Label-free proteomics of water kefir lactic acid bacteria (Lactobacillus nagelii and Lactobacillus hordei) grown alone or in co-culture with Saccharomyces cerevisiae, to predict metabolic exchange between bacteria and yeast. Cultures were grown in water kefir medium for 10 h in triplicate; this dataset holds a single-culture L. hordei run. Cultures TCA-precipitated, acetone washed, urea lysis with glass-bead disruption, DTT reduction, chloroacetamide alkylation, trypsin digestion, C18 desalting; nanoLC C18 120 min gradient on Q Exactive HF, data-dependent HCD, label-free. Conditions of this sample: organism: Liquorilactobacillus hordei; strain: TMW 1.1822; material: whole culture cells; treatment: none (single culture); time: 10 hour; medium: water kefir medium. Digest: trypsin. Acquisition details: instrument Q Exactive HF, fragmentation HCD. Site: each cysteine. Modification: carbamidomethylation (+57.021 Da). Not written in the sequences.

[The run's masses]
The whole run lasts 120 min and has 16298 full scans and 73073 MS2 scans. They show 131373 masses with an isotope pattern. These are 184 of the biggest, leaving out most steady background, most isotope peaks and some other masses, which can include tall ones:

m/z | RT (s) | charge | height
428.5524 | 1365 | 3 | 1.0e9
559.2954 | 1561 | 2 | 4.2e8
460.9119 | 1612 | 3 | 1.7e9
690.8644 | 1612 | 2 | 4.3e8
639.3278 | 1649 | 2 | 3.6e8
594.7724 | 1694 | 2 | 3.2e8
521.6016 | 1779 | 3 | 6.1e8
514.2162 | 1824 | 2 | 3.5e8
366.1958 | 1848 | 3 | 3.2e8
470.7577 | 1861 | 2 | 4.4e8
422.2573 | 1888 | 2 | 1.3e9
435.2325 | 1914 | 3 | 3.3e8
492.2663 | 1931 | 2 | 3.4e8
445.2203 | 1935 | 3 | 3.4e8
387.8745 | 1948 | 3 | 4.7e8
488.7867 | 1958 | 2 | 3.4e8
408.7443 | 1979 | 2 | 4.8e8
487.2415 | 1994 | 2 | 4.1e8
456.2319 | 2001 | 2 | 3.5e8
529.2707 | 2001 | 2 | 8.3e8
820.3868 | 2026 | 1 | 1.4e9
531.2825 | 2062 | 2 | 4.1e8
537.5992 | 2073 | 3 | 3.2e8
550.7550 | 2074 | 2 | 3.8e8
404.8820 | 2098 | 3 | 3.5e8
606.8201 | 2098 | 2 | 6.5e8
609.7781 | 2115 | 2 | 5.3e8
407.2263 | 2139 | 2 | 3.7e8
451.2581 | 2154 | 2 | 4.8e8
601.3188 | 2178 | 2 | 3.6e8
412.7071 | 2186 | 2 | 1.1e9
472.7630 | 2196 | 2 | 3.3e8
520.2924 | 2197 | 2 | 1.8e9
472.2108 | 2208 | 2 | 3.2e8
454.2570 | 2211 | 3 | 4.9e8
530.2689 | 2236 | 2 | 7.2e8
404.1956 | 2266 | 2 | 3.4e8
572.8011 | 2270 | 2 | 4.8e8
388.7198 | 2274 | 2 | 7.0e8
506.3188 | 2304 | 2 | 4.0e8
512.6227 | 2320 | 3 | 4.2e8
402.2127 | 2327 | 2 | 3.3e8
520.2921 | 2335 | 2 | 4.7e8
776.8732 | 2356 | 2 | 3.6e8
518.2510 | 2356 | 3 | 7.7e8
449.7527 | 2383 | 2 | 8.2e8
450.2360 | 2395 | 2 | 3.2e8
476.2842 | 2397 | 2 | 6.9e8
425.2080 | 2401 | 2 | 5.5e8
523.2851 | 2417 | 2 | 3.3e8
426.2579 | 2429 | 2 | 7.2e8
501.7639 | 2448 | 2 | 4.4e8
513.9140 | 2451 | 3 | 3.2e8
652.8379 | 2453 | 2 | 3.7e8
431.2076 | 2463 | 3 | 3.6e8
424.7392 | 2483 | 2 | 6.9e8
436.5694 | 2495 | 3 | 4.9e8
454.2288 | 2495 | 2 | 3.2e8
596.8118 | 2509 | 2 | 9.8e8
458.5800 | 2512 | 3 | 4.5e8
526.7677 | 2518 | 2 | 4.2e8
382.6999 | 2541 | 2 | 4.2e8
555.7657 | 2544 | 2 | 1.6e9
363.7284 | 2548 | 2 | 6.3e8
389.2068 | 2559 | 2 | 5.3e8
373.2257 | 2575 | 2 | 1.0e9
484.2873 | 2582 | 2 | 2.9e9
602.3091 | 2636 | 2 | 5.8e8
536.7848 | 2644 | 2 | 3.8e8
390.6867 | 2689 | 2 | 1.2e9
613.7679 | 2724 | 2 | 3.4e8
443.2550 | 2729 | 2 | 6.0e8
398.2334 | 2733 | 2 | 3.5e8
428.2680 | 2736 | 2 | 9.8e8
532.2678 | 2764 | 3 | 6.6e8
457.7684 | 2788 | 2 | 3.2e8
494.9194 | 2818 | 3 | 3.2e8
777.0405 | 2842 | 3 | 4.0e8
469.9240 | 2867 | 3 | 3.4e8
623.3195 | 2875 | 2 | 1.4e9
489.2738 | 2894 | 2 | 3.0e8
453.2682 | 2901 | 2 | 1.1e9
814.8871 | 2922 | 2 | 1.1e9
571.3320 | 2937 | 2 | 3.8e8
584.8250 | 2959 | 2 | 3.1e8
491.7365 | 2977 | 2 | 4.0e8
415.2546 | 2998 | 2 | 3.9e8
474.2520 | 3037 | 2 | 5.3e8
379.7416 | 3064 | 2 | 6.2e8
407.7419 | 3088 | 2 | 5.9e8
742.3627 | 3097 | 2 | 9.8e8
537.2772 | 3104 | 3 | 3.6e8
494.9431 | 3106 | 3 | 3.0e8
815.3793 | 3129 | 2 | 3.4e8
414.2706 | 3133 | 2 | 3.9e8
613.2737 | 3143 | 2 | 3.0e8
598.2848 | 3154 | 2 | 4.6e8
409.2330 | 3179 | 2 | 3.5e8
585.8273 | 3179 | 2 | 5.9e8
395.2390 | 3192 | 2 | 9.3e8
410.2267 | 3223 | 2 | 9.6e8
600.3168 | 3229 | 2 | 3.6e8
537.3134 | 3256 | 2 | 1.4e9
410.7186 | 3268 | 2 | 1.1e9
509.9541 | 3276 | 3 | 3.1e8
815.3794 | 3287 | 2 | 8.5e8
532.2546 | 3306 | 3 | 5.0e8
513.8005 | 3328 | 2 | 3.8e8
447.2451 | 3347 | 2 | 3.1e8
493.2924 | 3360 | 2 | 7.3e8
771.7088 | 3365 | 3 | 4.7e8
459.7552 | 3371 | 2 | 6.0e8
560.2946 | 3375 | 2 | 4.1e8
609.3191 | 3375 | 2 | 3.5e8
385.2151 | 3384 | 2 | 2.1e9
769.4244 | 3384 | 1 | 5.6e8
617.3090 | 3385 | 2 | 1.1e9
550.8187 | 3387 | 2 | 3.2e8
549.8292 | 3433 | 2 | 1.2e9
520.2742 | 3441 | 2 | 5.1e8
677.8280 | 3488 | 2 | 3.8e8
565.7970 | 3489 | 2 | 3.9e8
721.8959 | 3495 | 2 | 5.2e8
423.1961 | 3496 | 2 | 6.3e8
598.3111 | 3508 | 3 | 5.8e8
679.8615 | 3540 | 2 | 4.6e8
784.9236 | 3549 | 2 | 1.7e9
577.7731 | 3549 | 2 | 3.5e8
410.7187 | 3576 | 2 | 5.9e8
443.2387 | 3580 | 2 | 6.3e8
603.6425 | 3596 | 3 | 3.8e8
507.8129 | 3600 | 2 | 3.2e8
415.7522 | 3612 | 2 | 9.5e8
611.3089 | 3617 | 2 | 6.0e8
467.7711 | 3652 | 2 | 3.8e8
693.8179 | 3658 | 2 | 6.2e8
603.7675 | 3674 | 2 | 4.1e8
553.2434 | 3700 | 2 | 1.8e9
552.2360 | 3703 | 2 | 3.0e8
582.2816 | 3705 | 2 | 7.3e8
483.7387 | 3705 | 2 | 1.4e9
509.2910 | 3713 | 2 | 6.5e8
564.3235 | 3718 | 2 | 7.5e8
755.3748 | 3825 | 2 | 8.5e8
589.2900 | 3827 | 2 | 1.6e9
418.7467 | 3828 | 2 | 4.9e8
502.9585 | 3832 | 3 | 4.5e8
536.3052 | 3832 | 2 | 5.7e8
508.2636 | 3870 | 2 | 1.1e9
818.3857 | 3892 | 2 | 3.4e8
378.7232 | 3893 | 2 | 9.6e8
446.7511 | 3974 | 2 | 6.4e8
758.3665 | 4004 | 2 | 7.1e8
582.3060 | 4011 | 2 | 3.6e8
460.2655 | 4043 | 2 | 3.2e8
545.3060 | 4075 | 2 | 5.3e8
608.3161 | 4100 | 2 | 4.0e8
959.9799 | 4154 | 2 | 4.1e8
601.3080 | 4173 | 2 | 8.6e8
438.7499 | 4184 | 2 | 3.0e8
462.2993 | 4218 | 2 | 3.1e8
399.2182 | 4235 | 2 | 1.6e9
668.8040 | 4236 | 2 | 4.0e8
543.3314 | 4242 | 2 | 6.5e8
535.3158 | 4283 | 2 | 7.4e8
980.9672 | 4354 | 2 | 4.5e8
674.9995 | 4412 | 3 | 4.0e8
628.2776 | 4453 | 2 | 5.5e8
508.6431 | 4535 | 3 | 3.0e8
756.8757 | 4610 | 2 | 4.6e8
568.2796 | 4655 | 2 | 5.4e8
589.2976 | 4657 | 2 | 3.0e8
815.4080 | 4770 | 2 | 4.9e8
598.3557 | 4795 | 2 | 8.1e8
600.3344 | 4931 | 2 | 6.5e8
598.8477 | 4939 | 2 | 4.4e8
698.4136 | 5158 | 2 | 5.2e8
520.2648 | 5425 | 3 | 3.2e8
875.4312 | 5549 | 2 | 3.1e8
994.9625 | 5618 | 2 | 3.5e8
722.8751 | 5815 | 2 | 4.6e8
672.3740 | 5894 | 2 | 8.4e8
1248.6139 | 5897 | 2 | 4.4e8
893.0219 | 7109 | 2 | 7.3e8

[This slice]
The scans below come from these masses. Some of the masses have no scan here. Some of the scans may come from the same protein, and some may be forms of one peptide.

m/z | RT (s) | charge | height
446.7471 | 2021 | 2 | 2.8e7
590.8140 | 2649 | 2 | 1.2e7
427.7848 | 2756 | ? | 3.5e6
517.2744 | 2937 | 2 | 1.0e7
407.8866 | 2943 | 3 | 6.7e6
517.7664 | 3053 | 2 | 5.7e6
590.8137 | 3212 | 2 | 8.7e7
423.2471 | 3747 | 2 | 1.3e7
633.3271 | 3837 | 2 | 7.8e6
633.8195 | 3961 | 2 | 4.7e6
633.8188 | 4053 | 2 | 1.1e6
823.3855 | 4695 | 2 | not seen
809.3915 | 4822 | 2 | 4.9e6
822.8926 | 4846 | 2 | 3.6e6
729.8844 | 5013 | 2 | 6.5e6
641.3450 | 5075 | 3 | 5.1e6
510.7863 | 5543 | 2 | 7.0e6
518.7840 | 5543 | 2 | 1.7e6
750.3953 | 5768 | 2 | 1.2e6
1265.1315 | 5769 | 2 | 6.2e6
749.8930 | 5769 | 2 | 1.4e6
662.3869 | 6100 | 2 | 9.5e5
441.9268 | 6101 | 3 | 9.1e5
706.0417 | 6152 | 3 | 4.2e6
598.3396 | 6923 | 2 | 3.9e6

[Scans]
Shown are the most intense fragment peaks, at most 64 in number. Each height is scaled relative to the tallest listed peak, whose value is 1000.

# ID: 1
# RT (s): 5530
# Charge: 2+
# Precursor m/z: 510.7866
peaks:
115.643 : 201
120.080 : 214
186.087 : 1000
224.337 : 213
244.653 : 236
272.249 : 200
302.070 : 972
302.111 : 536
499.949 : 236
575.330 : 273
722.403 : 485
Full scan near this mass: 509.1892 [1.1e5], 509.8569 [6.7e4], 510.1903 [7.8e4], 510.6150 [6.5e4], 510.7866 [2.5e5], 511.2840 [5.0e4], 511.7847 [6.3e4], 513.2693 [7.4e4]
Suggested sequence: ANIFVIMGR (strong)
Protein: serine-type D-Ala-D-Ala carboxypeptidase (BSQ49_10235, A0A3Q8CZ66, Liquorilactobacillus hordei)
Fragment ions: immonium F at 120.080; b2 at 186.087; y5 at 575.330; y6 at 722.403

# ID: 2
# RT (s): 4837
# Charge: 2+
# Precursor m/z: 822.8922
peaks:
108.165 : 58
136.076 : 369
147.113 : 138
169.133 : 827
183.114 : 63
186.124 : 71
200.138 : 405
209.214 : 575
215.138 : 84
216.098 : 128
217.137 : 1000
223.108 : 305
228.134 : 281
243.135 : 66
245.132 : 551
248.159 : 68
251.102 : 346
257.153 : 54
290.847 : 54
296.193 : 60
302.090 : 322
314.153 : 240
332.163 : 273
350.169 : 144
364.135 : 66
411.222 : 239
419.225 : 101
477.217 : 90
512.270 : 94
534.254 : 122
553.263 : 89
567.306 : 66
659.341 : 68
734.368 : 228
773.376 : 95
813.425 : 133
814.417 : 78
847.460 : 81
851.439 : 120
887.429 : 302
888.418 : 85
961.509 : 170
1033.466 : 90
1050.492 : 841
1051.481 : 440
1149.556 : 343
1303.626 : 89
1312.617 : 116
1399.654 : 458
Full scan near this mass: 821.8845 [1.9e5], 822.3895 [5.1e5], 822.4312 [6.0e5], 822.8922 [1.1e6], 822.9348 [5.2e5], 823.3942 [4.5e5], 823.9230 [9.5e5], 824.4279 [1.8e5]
Suggested sequence: LMSYVYNNFTYTK as its M+1 isotope (very strong)
Protein: serine-type D-Ala-D-Ala carboxypeptidase (BSQ49_10235, A0A3Q8CZ66, Liquorilactobacillus hordei)
Fragment ions: immonium Y at 136.076; y1 at 147.113; a2 at 217.137; internal SY-CO at 223.108; b2 at 245.132; y2 at 248.159; internal SY at 251.102; b3-H2O at 314.153; b3 at 332.163; internal SYV at 350.169; y3 at 411.222; b4-H2O at 477.217; y4 at 512.270; y5 at 659.341; y6 at 773.376; y7 at 887.429; y8-NH3 at 1033.466; y8 at 1050.492; y9 at 1149.556; y10 at 1312.617; y11 at 1399.654

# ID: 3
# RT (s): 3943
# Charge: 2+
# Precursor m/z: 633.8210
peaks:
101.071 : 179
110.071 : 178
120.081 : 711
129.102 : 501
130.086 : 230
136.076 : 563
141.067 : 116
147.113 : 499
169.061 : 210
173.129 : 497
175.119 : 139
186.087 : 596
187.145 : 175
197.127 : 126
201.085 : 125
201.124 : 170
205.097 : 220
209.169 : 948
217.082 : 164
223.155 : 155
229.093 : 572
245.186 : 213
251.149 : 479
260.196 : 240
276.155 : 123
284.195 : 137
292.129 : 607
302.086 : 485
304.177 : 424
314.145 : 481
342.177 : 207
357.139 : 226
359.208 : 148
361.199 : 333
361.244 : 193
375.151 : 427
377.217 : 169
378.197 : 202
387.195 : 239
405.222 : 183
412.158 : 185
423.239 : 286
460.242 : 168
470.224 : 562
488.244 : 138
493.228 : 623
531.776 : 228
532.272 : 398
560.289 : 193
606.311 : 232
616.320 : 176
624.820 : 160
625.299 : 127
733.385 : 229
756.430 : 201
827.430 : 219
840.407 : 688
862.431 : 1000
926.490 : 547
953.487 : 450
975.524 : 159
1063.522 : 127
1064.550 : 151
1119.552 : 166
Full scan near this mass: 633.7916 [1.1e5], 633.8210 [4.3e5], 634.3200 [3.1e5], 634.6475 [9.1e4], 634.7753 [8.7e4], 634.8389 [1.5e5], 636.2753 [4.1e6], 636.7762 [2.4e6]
Suggested sequence: GQQLSFLN[Deamidated]GSSK (very strong)
Protein: serine-type D-Ala-D-Ala carboxypeptidase (BSQ49_10235, A0A3Q8CZ66, Liquorilactobacillus hordei)
Fragment ions: immonium Q at 101.071; immonium F at 120.081; y1-H2O at 129.102; y1-NH3 at 130.086; y1 at 147.113; b2-NH3 at 169.061; b2 at 186.087; b3 at 314.145; y4 at 378.197; y5 at 493.228; y10-H2O^2 at 532.272; y6 at 606.311; precursor-NH3^2 at 625.299; y8 at 840.407; y9 at 953.487

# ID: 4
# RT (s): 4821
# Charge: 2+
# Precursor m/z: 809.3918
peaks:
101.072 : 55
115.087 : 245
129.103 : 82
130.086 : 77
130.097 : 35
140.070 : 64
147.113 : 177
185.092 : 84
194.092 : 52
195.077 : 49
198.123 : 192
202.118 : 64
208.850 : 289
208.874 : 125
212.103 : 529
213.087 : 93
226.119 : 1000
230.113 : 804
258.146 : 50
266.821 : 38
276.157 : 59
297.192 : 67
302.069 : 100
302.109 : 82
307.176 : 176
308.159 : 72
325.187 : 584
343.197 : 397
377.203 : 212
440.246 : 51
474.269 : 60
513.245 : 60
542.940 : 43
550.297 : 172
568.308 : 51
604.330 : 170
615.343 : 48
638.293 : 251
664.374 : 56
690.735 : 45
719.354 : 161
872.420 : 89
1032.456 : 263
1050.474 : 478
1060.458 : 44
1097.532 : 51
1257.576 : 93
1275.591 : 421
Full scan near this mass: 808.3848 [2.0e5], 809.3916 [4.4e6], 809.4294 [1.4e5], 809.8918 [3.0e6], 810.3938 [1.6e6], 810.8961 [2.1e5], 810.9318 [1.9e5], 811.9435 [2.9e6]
Suggested sequence: unassigned

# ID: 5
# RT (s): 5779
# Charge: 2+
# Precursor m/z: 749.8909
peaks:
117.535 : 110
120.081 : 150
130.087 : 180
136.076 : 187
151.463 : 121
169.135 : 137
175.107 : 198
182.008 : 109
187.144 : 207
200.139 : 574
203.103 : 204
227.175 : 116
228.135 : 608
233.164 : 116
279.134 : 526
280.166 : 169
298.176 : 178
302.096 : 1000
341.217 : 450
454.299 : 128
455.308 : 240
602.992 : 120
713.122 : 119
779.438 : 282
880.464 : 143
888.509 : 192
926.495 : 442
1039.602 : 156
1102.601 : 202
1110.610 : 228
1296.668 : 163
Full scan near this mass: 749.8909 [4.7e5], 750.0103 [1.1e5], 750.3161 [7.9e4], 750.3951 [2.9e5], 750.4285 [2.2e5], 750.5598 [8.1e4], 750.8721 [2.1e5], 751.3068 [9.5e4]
Suggested sequence: TTGEALFYLNLEK (strong)
Protein: Uncharacterized protein (BSQ49_04565, A0A3Q8CYE1, Liquorilactobacillus hordei)
Fragment ions: immonium F at 120.081; y1-NH3 at 130.087; immonium Y at 136.076; a2 at 175.107; b2 at 203.103; internal LNL at 341.217; y6 at 779.438; y7 at 926.495; y8 at 1039.602; y9 at 1110.610; y11 at 1296.668

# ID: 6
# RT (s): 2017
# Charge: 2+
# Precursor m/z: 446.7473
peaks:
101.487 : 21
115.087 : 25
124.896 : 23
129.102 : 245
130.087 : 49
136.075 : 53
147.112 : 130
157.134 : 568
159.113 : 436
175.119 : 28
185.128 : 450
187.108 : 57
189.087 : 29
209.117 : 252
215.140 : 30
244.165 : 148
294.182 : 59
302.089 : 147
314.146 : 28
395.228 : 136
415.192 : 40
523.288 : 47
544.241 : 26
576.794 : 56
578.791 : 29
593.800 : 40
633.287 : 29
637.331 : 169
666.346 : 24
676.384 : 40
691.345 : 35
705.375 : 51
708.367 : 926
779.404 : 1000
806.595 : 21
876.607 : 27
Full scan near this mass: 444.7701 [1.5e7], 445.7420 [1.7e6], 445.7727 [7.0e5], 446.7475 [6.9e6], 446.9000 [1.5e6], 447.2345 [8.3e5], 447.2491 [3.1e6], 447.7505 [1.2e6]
Suggested sequence: IAANQTFK (very strong)
Protein: serine-type D-Ala-D-Ala carboxypeptidase (BSQ49_10235, A0A3Q8CZ66, Liquorilactobacillus hordei)
Fragment ions: y1-H2O at 129.102; y1-NH3 at 130.087; y1 at 147.112; a2 at 157.134; b2 at 185.128; y2 at 294.182; internal ANQ at 314.146; y3 at 395.228; internal ANQT at 415.192; y4 at 523.288; y5 at 637.331; y6-NH3 at 691.345; y6 at 708.367; y7 at 779.404

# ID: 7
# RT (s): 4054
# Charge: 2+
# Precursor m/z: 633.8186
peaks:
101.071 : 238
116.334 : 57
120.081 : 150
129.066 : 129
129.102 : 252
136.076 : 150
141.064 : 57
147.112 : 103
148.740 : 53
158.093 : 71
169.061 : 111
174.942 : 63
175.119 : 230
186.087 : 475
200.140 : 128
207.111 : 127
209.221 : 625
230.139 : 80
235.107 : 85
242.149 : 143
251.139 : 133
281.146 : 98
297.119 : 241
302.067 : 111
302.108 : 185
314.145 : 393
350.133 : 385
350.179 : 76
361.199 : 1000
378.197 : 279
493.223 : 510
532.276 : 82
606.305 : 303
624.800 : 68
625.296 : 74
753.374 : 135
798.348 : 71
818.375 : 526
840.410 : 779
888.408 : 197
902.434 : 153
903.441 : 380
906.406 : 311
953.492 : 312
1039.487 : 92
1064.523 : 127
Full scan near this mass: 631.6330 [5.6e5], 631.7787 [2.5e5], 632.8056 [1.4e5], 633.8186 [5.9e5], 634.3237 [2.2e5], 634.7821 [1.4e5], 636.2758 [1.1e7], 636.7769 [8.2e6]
The same precursor as scan 3, but 2 min later. Recurring here: that scan's b2, b3, y1, y4, y5, y6, y8 and y9.
Suggested sequence: GQQLSFLN[Deamidated]GSSK (very strong)
Protein: serine-type D-Ala-D-Ala carboxypeptidase (BSQ49_10235, A0A3Q8CZ66, Liquorilactobacillus hordei)
Fragment ions: immonium Q at 101.071; immonium F at 120.081; y1-H2O at 129.102; y1 at 147.112; a2 at 158.093; b2-NH3 at 169.061; b2 at 186.087; internal SF-CO at 207.111; internal SF at 235.107; internal QL at 242.149; b3-NH3 at 297.119; b3 at 314.145; y4 at 378.197; y5 at 493.223; y10-H2O^2 at 532.276; y6 at 606.305; y7 at 753.374; y8 at 840.410; y9 at 953.492; y10-NH3 at 1064.523

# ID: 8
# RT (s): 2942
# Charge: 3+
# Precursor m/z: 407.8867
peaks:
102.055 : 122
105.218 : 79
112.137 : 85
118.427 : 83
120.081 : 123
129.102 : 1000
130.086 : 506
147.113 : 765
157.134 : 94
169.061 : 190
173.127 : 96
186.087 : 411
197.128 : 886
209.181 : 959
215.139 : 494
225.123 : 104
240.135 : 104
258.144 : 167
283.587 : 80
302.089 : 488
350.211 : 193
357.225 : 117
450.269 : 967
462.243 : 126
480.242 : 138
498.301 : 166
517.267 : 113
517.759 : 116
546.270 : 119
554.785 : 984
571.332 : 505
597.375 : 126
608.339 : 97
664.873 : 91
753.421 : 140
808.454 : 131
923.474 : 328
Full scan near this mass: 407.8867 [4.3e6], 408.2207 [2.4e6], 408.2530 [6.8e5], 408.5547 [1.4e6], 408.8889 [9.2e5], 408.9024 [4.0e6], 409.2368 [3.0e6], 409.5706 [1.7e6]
Suggested sequence: IGQDSIKGFEK (very strong)
Protein: Uncharacterized protein (BSQ49_04565, A0A3Q8CYE1, Liquorilactobacillus hordei)
Fragment ions: immonium E at 102.055; immonium F at 120.081; y1-H2O at 129.102; y1-NH3 at 130.086; y1 at 147.113; y2-H2O at 258.144; y8^2 at 462.243; y4 at 480.242; y9-H2O^2 at 517.267; y9-NH3^2 at 517.759; y10-NH3^2 at 546.270; y10^2 at 554.785; y5 at 608.339; y7 at 808.454; y8 at 923.474

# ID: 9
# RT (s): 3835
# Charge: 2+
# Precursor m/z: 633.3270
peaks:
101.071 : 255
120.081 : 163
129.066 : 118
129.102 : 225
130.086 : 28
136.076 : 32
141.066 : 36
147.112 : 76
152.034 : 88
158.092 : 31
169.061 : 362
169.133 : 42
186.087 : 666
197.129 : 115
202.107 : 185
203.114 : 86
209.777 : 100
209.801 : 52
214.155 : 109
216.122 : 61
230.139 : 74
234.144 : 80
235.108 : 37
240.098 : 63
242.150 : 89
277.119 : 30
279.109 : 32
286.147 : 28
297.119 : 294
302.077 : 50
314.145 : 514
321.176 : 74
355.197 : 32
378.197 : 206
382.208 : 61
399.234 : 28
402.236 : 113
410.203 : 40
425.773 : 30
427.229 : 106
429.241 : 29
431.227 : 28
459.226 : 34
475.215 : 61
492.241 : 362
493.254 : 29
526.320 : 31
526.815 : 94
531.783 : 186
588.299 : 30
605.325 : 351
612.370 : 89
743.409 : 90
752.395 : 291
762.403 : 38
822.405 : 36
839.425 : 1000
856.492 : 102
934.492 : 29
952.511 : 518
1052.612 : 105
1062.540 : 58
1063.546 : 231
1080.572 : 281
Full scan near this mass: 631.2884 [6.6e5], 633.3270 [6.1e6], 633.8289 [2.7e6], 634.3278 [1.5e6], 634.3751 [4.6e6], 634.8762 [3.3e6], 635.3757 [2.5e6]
Relative to scan 7, this peptide measures about 0.98 Da lighter. The peaks in common include that scan's b2, b3, y1 and y4. Shifted by that mass: that scan's y5 to 492.241, y6 to 605.325, y7 to 752.395, y8 to 839.425, y9 to 952.511.
Suggested sequence: GQQLSFLNGSSK (very strong)
Protein: serine-type D-Ala-D-Ala carboxypeptidase (BSQ49_10235, A0A3Q8CZ66, Liquorilactobacillus hordei)
Fragment ions: immonium Q at 101.071; immonium F at 120.081; y1-H2O at 129.102; y1-NH3 at 130.086; y1 at 147.112; a2 at 158.092; b2-NH3 at 169.061; b2 at 186.087; internal QL-CO at 214.155; y2 at 234.144; internal SF at 235.108; internal QL at 242.150; a3 at 286.147; b3-NH3 at 297.119; b3 at 314.145; y3 at 321.176; y4 at 378.197; a4 at 399.234; b4-NH3 at 410.203; b4 at 427.229; y5-NH3 at 475.215; y5 at 492.241; y10-H2O^2 at 531.783; y6-NH3 at 588.299; y6 at 605.325; y7 at 752.395; y8-NH3 at 822.405; y8 at 839.425; y9-H2O at 934.492; y9 at 952.511; y10-NH3 at 1063.546; y10 at 1080.572

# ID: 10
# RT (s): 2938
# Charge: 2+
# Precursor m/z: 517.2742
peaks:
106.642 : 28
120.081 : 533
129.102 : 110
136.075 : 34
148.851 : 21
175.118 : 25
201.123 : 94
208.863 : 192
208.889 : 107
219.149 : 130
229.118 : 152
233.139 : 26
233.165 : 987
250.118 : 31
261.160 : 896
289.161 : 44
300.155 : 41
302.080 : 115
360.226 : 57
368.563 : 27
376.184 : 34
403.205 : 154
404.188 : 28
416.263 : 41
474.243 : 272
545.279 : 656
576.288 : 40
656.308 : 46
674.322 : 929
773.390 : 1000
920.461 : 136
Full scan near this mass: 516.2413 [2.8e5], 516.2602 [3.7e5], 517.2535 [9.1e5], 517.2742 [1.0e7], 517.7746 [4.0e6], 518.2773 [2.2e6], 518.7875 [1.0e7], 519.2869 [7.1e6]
Suggested sequence: LFVEAANGGR (very strong)
Protein: Uncharacterized protein (BSQ49_04565, A0A3Q8CYE1, Liquorilactobacillus hordei)
Fragment ions: immonium F at 120.081; y1 at 175.118; internal VE-CO at 201.123; internal VE at 229.118; a2 at 233.165; b2 at 261.160; y3 at 289.161; internal VEA at 300.155; b3 at 360.226; internal FVE at 376.184; y4 at 403.205; y5 at 474.243; y6 at 545.279; y7-H2O at 656.308; y7 at 674.322; y8 at 773.390; y9 at 920.461

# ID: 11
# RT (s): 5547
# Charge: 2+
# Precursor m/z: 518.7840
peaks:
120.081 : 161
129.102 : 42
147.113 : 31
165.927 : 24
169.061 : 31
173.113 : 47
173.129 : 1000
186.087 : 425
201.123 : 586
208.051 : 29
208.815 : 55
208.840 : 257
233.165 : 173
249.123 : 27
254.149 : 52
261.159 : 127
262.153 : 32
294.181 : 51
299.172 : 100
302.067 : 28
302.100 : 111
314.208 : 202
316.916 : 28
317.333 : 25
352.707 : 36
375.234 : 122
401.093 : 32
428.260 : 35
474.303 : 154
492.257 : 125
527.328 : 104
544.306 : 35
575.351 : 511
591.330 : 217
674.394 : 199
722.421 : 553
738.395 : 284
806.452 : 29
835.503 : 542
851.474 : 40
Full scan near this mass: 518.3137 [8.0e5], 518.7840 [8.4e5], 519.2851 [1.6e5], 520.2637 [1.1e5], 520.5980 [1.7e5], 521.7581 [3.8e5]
Compared with scan 1, the neutral mass is about 15.99 Da heavier. Recurring here: that scan's b2. Shifted by that mass: that scan's y5 to 591.330, y6 to 738.395.
Suggested sequence: ANIFVIM[Oxidation]GR (very strong)
Protein: serine-type D-Ala-D-Ala carboxypeptidase (BSQ49_10235, A0A3Q8CZ66, Liquorilactobacillus hordei)
Fragment ions: immonium F at 120.081; b2-NH3 at 169.061; b2 at 186.087; b3 at 299.172; y4-CH4SO at 428.260; y4 at 492.257; y5-CH4SO at 527.328; y5 at 591.330; y6-CH4SO at 674.394; y6 at 738.395; y7 at 851.474
Further peaks fit a co-eluting peptide: SILFTVISR (2+), giving b2 at 201.123; y2 at 262.153; b3 at 314.208; y3 at 375.234; y4 at 474.303; y5 at 575.351; y6 at 722.421; y7 at 835.503

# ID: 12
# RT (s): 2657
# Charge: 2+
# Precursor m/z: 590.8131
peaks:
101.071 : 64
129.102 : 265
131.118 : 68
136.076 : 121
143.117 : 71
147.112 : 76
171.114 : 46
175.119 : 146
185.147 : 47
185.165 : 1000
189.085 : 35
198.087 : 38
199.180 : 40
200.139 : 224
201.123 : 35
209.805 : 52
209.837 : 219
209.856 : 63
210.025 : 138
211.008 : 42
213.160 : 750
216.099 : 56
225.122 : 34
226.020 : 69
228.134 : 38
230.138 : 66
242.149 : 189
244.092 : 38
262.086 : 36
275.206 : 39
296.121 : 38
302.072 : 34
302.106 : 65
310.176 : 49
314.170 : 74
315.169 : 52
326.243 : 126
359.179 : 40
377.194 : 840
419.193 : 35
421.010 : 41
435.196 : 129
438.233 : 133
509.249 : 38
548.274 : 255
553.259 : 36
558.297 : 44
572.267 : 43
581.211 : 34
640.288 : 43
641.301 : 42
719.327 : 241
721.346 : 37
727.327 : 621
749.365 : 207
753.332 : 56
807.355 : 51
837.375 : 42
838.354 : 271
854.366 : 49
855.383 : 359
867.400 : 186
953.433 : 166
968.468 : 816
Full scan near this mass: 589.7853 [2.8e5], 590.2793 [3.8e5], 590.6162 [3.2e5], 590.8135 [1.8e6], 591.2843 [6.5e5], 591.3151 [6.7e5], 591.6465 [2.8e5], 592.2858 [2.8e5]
Suggested sequence: VILQSSDQYK (very strong)
Protein: Uncharacterized protein (BSQ49_04565, A0A3Q8CYE1, Liquorilactobacillus hordei)
Fragment ions: immonium Q at 101.071; y1-H2O at 129.102; immonium Y at 136.076; y1 at 147.112; a2 at 185.165; internal QS-H2O at 198.087; b2 at 213.160; internal QS at 216.099; internal LQ at 242.149; internal DQ at 244.092; y2 at 310.176; b3 at 326.243; y7-H2O^2 at 419.193; y3 at 438.233; y4 at 553.259; y5 at 640.288; y6 at 727.327; y7-H2O at 837.375; y7-NH3 at 838.354; y7 at 855.383; y8 at 968.468

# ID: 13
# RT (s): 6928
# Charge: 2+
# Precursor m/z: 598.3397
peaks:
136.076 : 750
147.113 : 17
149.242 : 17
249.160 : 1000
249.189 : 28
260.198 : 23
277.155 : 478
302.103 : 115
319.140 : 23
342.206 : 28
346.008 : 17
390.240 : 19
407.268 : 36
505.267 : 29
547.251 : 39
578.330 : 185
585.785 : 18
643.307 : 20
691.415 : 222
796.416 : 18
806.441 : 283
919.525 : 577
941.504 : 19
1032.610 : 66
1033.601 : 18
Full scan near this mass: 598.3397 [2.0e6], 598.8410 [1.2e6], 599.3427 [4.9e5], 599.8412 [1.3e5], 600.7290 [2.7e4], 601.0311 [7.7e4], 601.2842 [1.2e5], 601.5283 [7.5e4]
Suggested sequence: YLLDIGNFLK (very strong)
Protein: Uncharacterized protein (BSQ49_04565, A0A3Q8CYE1, Liquorilactobacillus hordei)
Fragment ions: immonium Y at 136.076; y1 at 147.113; a2 at 249.160; y2 at 260.198; b2 at 277.155; internal GNF at 319.140; internal LLD at 342.206; b3 at 390.240; y3 at 407.268; b4 at 505.267; y5 at 578.330; y6 at 691.415; y7 at 806.441; y8 at 919.525; y9 at 1032.610

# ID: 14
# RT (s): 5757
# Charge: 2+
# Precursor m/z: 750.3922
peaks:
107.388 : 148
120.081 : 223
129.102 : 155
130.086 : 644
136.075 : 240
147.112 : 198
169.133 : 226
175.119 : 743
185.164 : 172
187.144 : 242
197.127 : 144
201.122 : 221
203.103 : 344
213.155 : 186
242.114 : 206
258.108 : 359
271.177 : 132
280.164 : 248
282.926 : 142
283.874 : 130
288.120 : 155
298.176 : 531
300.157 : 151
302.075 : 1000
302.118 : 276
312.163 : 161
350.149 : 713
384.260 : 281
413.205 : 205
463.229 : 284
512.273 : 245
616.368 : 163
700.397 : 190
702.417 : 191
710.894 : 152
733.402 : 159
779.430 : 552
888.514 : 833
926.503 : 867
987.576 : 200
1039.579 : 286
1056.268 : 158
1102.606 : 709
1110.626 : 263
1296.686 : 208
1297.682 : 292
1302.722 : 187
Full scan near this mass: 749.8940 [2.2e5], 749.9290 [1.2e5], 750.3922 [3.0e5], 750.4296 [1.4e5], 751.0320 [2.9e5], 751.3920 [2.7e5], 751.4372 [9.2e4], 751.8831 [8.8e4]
Suggested sequence: TTGEALFYLNLEK as its M+1 isotope (very strong)
Protein: Uncharacterized protein (BSQ49_04565, A0A3Q8CYE1, Liquorilactobacillus hordei)
Fragment ions: immonium F at 120.081; y1-H2O at 129.102; y1-NH3 at 130.086; immonium Y at 136.075; y1 at 147.112; b2 at 203.103; b3-H2O at 242.114; internal GEA at 258.108; internal TGE at 288.120; y5 at 616.368; y6 at 779.430; y7 at 926.503; y8 at 1039.579; y9 at 1110.626; y11 at 1296.686; y11 iso1 at 1297.682

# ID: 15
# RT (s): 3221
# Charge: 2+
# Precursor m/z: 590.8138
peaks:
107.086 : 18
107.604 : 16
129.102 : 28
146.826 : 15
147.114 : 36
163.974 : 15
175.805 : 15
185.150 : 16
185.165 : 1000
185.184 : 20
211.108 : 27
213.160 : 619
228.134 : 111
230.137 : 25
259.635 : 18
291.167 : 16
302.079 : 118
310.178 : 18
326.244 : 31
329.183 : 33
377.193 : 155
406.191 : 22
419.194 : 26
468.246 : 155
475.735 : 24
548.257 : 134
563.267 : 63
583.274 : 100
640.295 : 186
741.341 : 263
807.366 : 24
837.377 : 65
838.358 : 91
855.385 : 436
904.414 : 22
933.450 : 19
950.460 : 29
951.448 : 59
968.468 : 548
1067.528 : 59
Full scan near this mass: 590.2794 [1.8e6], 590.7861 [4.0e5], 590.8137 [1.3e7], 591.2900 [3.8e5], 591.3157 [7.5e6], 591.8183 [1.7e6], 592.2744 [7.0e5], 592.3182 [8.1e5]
The same precursor as scan 12, but 9 min later. Recurring here: scan 12's b2, b3, y1, y2, y5, y7 and y8.
Suggested sequence: VILQSSDQYK (very strong)
Protein: Uncharacterized protein (BSQ49_04565, A0A3Q8CYE1, Liquorilactobacillus hordei)
Fragment ions: y1-H2O at 129.102; y1 at 147.114; a2 at 185.165; b2 at 213.160; y2 at 310.178; b3 at 326.244; internal LQS at 329.183; y7-H2O^2 at 419.194; y8-H2O^2 at 475.735; y5 at 640.295; y7-H2O at 837.377; y7-NH3 at 838.358; y7 at 855.385; y8-H2O at 950.460; y8-NH3 at 951.448; y8 at 968.468

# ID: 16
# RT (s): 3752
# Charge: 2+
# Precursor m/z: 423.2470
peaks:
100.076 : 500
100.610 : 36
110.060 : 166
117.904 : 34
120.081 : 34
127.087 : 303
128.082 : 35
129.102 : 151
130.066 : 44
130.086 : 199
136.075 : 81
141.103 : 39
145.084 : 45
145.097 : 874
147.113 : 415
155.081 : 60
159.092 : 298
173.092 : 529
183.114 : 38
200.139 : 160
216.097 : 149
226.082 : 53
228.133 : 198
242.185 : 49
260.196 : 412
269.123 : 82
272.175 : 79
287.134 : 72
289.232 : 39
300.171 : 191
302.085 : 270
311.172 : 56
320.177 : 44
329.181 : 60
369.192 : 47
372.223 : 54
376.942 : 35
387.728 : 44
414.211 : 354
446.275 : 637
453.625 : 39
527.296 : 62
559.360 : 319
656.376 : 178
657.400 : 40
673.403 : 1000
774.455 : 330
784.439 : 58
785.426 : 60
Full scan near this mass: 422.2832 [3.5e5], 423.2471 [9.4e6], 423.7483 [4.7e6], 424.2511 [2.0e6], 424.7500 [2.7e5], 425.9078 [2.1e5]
Suggested sequence: ATNIWLK (very strong)
Protein: serine-type D-Ala-D-Ala carboxypeptidase (BSQ49_10235, A0A3Q8CZ66, Liquorilactobacillus hordei)
Fragment ions: y1-H2O at 129.102; y1-NH3 at 130.086; a2 at 145.097; y1 at 147.113; b2-H2O at 155.081; immonium W at 159.092; b2 at 173.092; internal NI-CO at 200.139; internal TN at 216.097; internal NI at 228.133; y2-H2O at 242.185; y2 at 260.196; b3-H2O at 269.123; internal IW-CO at 272.175; b3 at 287.134; internal IW at 300.171; internal TNI-H2O at 311.172; internal TNI at 329.181; y6^2 at 387.728; internal NIW at 414.211; y3 at 446.275; internal NIWL at 527.296; y4 at 559.360; y5-NH3 at 656.376; y5 at 673.403; y6 at 774.455

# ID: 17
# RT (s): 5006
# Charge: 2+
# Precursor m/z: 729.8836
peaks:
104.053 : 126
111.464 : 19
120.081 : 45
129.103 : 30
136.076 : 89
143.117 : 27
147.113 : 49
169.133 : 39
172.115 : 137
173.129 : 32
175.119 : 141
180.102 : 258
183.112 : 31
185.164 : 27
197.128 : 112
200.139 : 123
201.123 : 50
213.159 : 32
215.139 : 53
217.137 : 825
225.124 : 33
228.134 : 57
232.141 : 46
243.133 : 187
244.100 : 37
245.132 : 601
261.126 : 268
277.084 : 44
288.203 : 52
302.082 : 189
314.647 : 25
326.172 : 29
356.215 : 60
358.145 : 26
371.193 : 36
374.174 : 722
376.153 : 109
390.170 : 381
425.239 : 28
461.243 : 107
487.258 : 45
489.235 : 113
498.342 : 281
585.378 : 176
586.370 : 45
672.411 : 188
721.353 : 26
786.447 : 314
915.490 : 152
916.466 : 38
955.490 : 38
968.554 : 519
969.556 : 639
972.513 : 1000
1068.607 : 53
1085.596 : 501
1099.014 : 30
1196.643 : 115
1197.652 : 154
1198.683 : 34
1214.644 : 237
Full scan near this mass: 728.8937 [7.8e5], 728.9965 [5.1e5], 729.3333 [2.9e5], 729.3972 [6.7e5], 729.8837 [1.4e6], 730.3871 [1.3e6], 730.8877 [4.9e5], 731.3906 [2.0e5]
Suggested sequence: MLELGENSSPILR (very strong)
Protein: Uncharacterized protein (BSQ49_04565, A0A3Q8CYE1, Liquorilactobacillus hordei)
Fragment ions: immonium M at 104.053; y1 at 175.119; internal LE-CO at 215.139; a2 at 217.137; internal LE-H2O at 225.124; internal LE at 243.133; b2 at 245.132; y2 at 288.203; internal LEL at 356.215; b3 at 374.174; b4 at 487.258; y4 at 498.342; y5 at 585.378; y6 at 672.411; y7 at 786.447; y8 at 915.490; y9-NH3 at 955.490; y9 at 972.513; y10 at 1085.596; y11 at 1214.644

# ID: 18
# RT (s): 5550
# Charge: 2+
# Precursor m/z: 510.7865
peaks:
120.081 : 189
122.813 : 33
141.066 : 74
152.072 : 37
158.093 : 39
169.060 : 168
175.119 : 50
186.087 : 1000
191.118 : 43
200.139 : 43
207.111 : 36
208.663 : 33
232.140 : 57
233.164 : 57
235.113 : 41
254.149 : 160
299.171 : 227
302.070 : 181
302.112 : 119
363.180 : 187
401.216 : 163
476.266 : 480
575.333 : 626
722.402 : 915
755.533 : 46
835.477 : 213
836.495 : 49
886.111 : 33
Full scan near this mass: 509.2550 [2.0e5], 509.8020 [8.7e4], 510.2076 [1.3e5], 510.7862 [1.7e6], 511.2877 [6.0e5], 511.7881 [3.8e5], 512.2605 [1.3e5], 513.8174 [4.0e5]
The same precursor as scan 1 and at about the same time. Recurring here: scan 1's b2, y5 and y6.
Suggested sequence: ANIFVIMGR (very strong)
Protein: serine-type D-Ala-D-Ala carboxypeptidase (BSQ49_10235, A0A3Q8CZ66, Liquorilactobacillus hordei)
Fragment ions: immonium F at 120.081; a2 at 158.093; b2-NH3 at 169.060; y1 at 175.119; b2 at 186.087; y2 at 232.140; b3 at 299.171; y3 at 363.180; y4 at 476.266; y5 at 575.333; y6 at 722.402

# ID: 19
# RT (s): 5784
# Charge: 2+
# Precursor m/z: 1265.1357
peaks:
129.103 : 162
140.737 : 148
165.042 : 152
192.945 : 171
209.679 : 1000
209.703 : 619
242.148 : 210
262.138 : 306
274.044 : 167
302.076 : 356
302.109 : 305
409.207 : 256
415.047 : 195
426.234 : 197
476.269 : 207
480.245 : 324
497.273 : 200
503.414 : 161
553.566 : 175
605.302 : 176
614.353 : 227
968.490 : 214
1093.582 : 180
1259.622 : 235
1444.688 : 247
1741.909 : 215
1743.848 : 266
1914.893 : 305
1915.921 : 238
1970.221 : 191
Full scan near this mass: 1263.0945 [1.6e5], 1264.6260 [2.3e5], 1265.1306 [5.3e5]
Suggested sequence: unassigned

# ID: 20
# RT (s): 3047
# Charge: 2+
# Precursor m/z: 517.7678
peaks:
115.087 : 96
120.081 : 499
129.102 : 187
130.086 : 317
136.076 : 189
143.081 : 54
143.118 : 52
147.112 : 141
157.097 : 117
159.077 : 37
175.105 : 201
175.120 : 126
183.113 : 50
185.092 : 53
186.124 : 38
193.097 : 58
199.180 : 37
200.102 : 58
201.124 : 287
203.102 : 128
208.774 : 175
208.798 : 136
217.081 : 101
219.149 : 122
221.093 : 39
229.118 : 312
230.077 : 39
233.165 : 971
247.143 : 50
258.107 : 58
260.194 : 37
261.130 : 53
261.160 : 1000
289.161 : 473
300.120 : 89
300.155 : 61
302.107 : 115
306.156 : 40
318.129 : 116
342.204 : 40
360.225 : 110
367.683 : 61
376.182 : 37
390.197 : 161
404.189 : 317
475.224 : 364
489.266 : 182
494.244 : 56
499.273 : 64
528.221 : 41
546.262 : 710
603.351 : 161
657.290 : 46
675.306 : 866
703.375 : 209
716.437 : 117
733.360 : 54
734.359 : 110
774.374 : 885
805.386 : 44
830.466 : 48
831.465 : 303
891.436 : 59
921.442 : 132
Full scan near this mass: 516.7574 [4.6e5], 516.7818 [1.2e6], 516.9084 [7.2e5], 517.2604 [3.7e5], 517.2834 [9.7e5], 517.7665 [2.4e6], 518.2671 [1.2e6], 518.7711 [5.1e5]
Against scan 10, the neutral mass is about 0.99 Da heavier. Recurring here: that scan's b2, b3, y1 and y3. Moved by the same mass: scan 10's y4 to 404.189, y5 to 475.224, y6 to 546.262, y7 to 675.306, y8 to 774.374.
Suggested sequence: LFVEAAN[Deamidated]GGR (very strong)
Protein: Uncharacterized protein (BSQ49_04565, A0A3Q8CYE1, Liquorilactobacillus hordei)
Fragment ions: internal AA-CO at 115.087; immonium F at 120.081; internal AA at 143.081; y1 at 175.120; internal VE-CO at 201.124; internal FV-CO at 219.149; internal VE at 229.118; internal N[Deamidated]GG at 230.077; a2 at 233.165; internal FV at 247.143; internal AAN[Deamidated] at 258.107; b2 at 261.160; y3 at 289.161; internal VEA at 300.155; b3 at 360.225; y4 at 404.189; y5 at 475.224; b4 at 489.266; y6 at 546.262; y7-H2O at 657.290; y7 at 675.306; y8 at 774.374; y9 at 921.442

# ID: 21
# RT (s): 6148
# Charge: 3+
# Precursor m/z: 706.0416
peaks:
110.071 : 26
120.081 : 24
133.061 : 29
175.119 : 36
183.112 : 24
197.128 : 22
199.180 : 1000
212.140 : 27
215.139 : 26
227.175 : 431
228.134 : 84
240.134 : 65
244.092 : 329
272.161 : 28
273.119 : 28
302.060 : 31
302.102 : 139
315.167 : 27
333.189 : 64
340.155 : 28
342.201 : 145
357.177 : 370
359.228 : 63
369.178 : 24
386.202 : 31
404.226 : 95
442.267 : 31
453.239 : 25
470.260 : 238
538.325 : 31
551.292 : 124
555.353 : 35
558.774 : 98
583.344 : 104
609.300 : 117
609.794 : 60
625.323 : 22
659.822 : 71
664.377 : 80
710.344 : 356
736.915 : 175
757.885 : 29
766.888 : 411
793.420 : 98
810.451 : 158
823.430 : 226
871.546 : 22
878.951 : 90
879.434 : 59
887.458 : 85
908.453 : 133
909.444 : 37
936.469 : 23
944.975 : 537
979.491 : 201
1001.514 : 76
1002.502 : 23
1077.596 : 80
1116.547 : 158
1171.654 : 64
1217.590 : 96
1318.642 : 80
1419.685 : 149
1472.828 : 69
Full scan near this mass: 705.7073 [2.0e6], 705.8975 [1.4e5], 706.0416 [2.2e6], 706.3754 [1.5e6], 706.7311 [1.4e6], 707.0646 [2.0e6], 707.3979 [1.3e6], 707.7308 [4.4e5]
Suggested sequence: LLDQLITTTHADELFASAR as its M+1 isotope (very strong)
Protein: Uncharacterized protein (BSQ49_04565, A0A3Q8CYE1, Liquorilactobacillus hordei)
Fragment ions: immonium H at 110.071; immonium F at 120.081; y1 at 175.119; internal IT-H2O at 197.128; a2 at 199.180; internal IT at 215.139; b2 at 227.175; internal DQ at 244.092; y3 at 333.189; b3 at 342.201; internal LDQ at 357.177; y4 at 404.226; a4 at 442.267; b4-NH3 at 453.239; b4 at 470.260; y5 at 551.292; a5 at 555.353; y10^2 at 558.774; b5 at 583.344; y11^2 at 609.300; y12^2 at 659.822; y6 at 664.377; y13^2 at 710.344; y14-H2O^2 at 757.885; y14^2 at 766.888; y7 at 793.420; y15^2 at 823.430; y16-NH3^2 at 878.951; y16^2 at 887.458; y8 at 908.453; y17-NH3^2 at 936.469; y17^2 at 944.975; y9 at 979.491; y18^2 at 1001.514; y10 at 1116.547; y11 at 1217.590; y12 at 1318.642; y13 at 1419.685

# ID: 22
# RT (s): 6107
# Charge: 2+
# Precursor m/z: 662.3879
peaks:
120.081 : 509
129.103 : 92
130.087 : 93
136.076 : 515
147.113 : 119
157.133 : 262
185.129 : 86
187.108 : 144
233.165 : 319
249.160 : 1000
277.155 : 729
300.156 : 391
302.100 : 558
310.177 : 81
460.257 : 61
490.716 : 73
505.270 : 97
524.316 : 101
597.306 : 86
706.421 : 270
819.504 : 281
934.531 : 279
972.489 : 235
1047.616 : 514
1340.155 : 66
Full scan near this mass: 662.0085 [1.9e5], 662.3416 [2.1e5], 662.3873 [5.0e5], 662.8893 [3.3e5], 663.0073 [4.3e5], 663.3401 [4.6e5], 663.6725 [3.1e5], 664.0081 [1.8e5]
Relative to scan 13, the neutral mass is about 128.10 Da heavier. Recurring here: that scan's b2, b4 and y1. Moved by the same mass: scan 13's y5 to 706.421 (y6 here), y6 to 819.504 (y7 here), y7 to 934.531 (y8 here), y8 to 1047.616 (y9 here).
Suggested sequence: YLLDIGNFLKK (very strong)
Protein: Uncharacterized protein (BSQ49_04565, A0A3Q8CYE1, Liquorilactobacillus hordei)
Fragment ions: immonium F at 120.081; y1-H2O at 129.103; y1-NH3 at 130.087; immonium Y at 136.076; y1 at 147.113; a2 at 249.160; b2 at 277.155; b4 at 505.270; y9^2 at 524.316; y6 at 706.421; y7 at 819.504; y8 at 934.531; y9 at 1047.616

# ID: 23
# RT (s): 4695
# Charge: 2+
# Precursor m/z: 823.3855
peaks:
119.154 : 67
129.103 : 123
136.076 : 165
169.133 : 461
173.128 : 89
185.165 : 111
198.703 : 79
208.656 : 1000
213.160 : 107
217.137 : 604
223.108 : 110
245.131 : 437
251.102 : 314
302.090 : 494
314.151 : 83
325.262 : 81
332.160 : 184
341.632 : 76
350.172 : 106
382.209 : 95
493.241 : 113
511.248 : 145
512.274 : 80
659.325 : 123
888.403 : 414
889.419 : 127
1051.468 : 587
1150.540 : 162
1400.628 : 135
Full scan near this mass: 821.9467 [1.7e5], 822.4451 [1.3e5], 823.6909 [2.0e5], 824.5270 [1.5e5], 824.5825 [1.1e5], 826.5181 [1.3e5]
Suggested sequence: LMSYVYDNFTYTK as its M+1 isotope (very strong)
Protein: serine-type D-Ala-D-Ala carboxypeptidase (BSQ49_10235, A0A3Q8CZ66, Liquorilactobacillus hordei) (or a close relative)
Fragment ions: y1-H2O at 129.103; immonium Y at 136.076; a2 at 217.137; internal SY-CO at 223.108; b2 at 245.131; internal SY at 251.102; b3-H2O at 314.151; b3 at 332.160; internal SYV at 350.172; y4 at 512.274; y5 at 659.325; y7 at 888.403; y8 at 1051.468; y9 at 1150.540; y11 at 1400.628

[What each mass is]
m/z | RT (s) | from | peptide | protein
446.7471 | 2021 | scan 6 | IAANQTFK | serine-type D-Ala-D-Ala carboxypeptidase (A0A3Q8CZ66)
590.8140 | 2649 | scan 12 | VILQSSDQYK | Uncharacterized protein (A0A3Q8CYE1)
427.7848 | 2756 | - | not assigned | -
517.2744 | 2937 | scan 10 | LFVEAANGGR | Uncharacterized protein (A0A3Q8CYE1)
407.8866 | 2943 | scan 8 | IGQDSIKGFEK | Uncharacterized protein (A0A3Q8CYE1)
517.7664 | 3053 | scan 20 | LFVEAAN[Deamidated]GGR | Uncharacterized protein (A0A3Q8CYE1)
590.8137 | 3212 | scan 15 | VILQSSDQYK | Uncharacterized protein (A0A3Q8CYE1)
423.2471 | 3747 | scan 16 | ATNIWLK | serine-type D-Ala-D-Ala carboxypeptidase (A0A3Q8CZ66)
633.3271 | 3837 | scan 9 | GQQLSFLNGSSK | serine-type D-Ala-D-Ala carboxypeptidase (A0A3Q8CZ66)
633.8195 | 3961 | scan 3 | GQQLSFLN[Deamidated]GSSK | serine-type D-Ala-D-Ala carboxypeptidase (A0A3Q8CZ66)
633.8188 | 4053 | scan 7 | GQQLSFLN[Deamidated]GSSK | serine-type D-Ala-D-Ala carboxypeptidase (A0A3Q8CZ66)
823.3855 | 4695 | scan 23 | LMSYVYDNFTYTK as its M+1 isotope | serine-type D-Ala-D-Ala carboxypeptidase (A0A3Q8CZ66) (or a close relative)
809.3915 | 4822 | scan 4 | not assigned | -
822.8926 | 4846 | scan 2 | LMSYVYNNFTYTK as its M+1 isotope | serine-type D-Ala-D-Ala carboxypeptidase (A0A3Q8CZ66)
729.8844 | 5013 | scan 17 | MLELGENSSPILR | Uncharacterized protein (A0A3Q8CYE1)
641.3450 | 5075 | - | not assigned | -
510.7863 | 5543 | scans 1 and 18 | ANIFVIMGR | serine-type D-Ala-D-Ala carboxypeptidase (A0A3Q8CZ66)
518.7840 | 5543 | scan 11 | ANIFVIM[Oxidation]GR | serine-type D-Ala-D-Ala carboxypeptidase (A0A3Q8CZ66)
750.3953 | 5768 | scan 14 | TTGEALFYLNLEK as its M+1 isotope | Uncharacterized protein (A0A3Q8CYE1)
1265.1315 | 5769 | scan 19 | not assigned | -
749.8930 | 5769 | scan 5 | TTGEALFYLNLEK | Uncharacterized protein (A0A3Q8CYE1)
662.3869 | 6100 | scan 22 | YLLDIGNFLKK | Uncharacterized protein (A0A3Q8CYE1)
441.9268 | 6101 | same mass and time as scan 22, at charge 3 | YLLDIGNFLKK | Uncharacterized protein (A0A3Q8CYE1)
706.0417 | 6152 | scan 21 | LLDQLITTTHADELFASAR as its M+1 isotope | Uncharacterized protein (A0A3Q8CYE1)
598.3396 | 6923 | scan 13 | YLLDIGNFLK | Uncharacterized protein (A0A3Q8CYE1)

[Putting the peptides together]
- Scans 1, 2, 3, 6, 7, 9, 11, 16, 18 and 23: 6 peptides of serine-type D-Ala-D-Ala carboxypeptidase (BSQ49_10235, A0A3Q8CZ66, Liquorilactobacillus hordei). These scans cover residues 309-329, 351-357, 400-411 and 425-433 of its 443 residues. 1 of the peptides could also come from a close relative.
- Scans 5, 8, 10, 12, 13, 14, 15, 17, 20, 21 and 22: 8 peptides of Uncharacterized protein (BSQ49_04565, A0A3Q8CYE1, Liquorilactobacillus hordei). These scans cover residues 55-73, 113-122, 155-167, 189-210 and 244-266 of its 333 residues.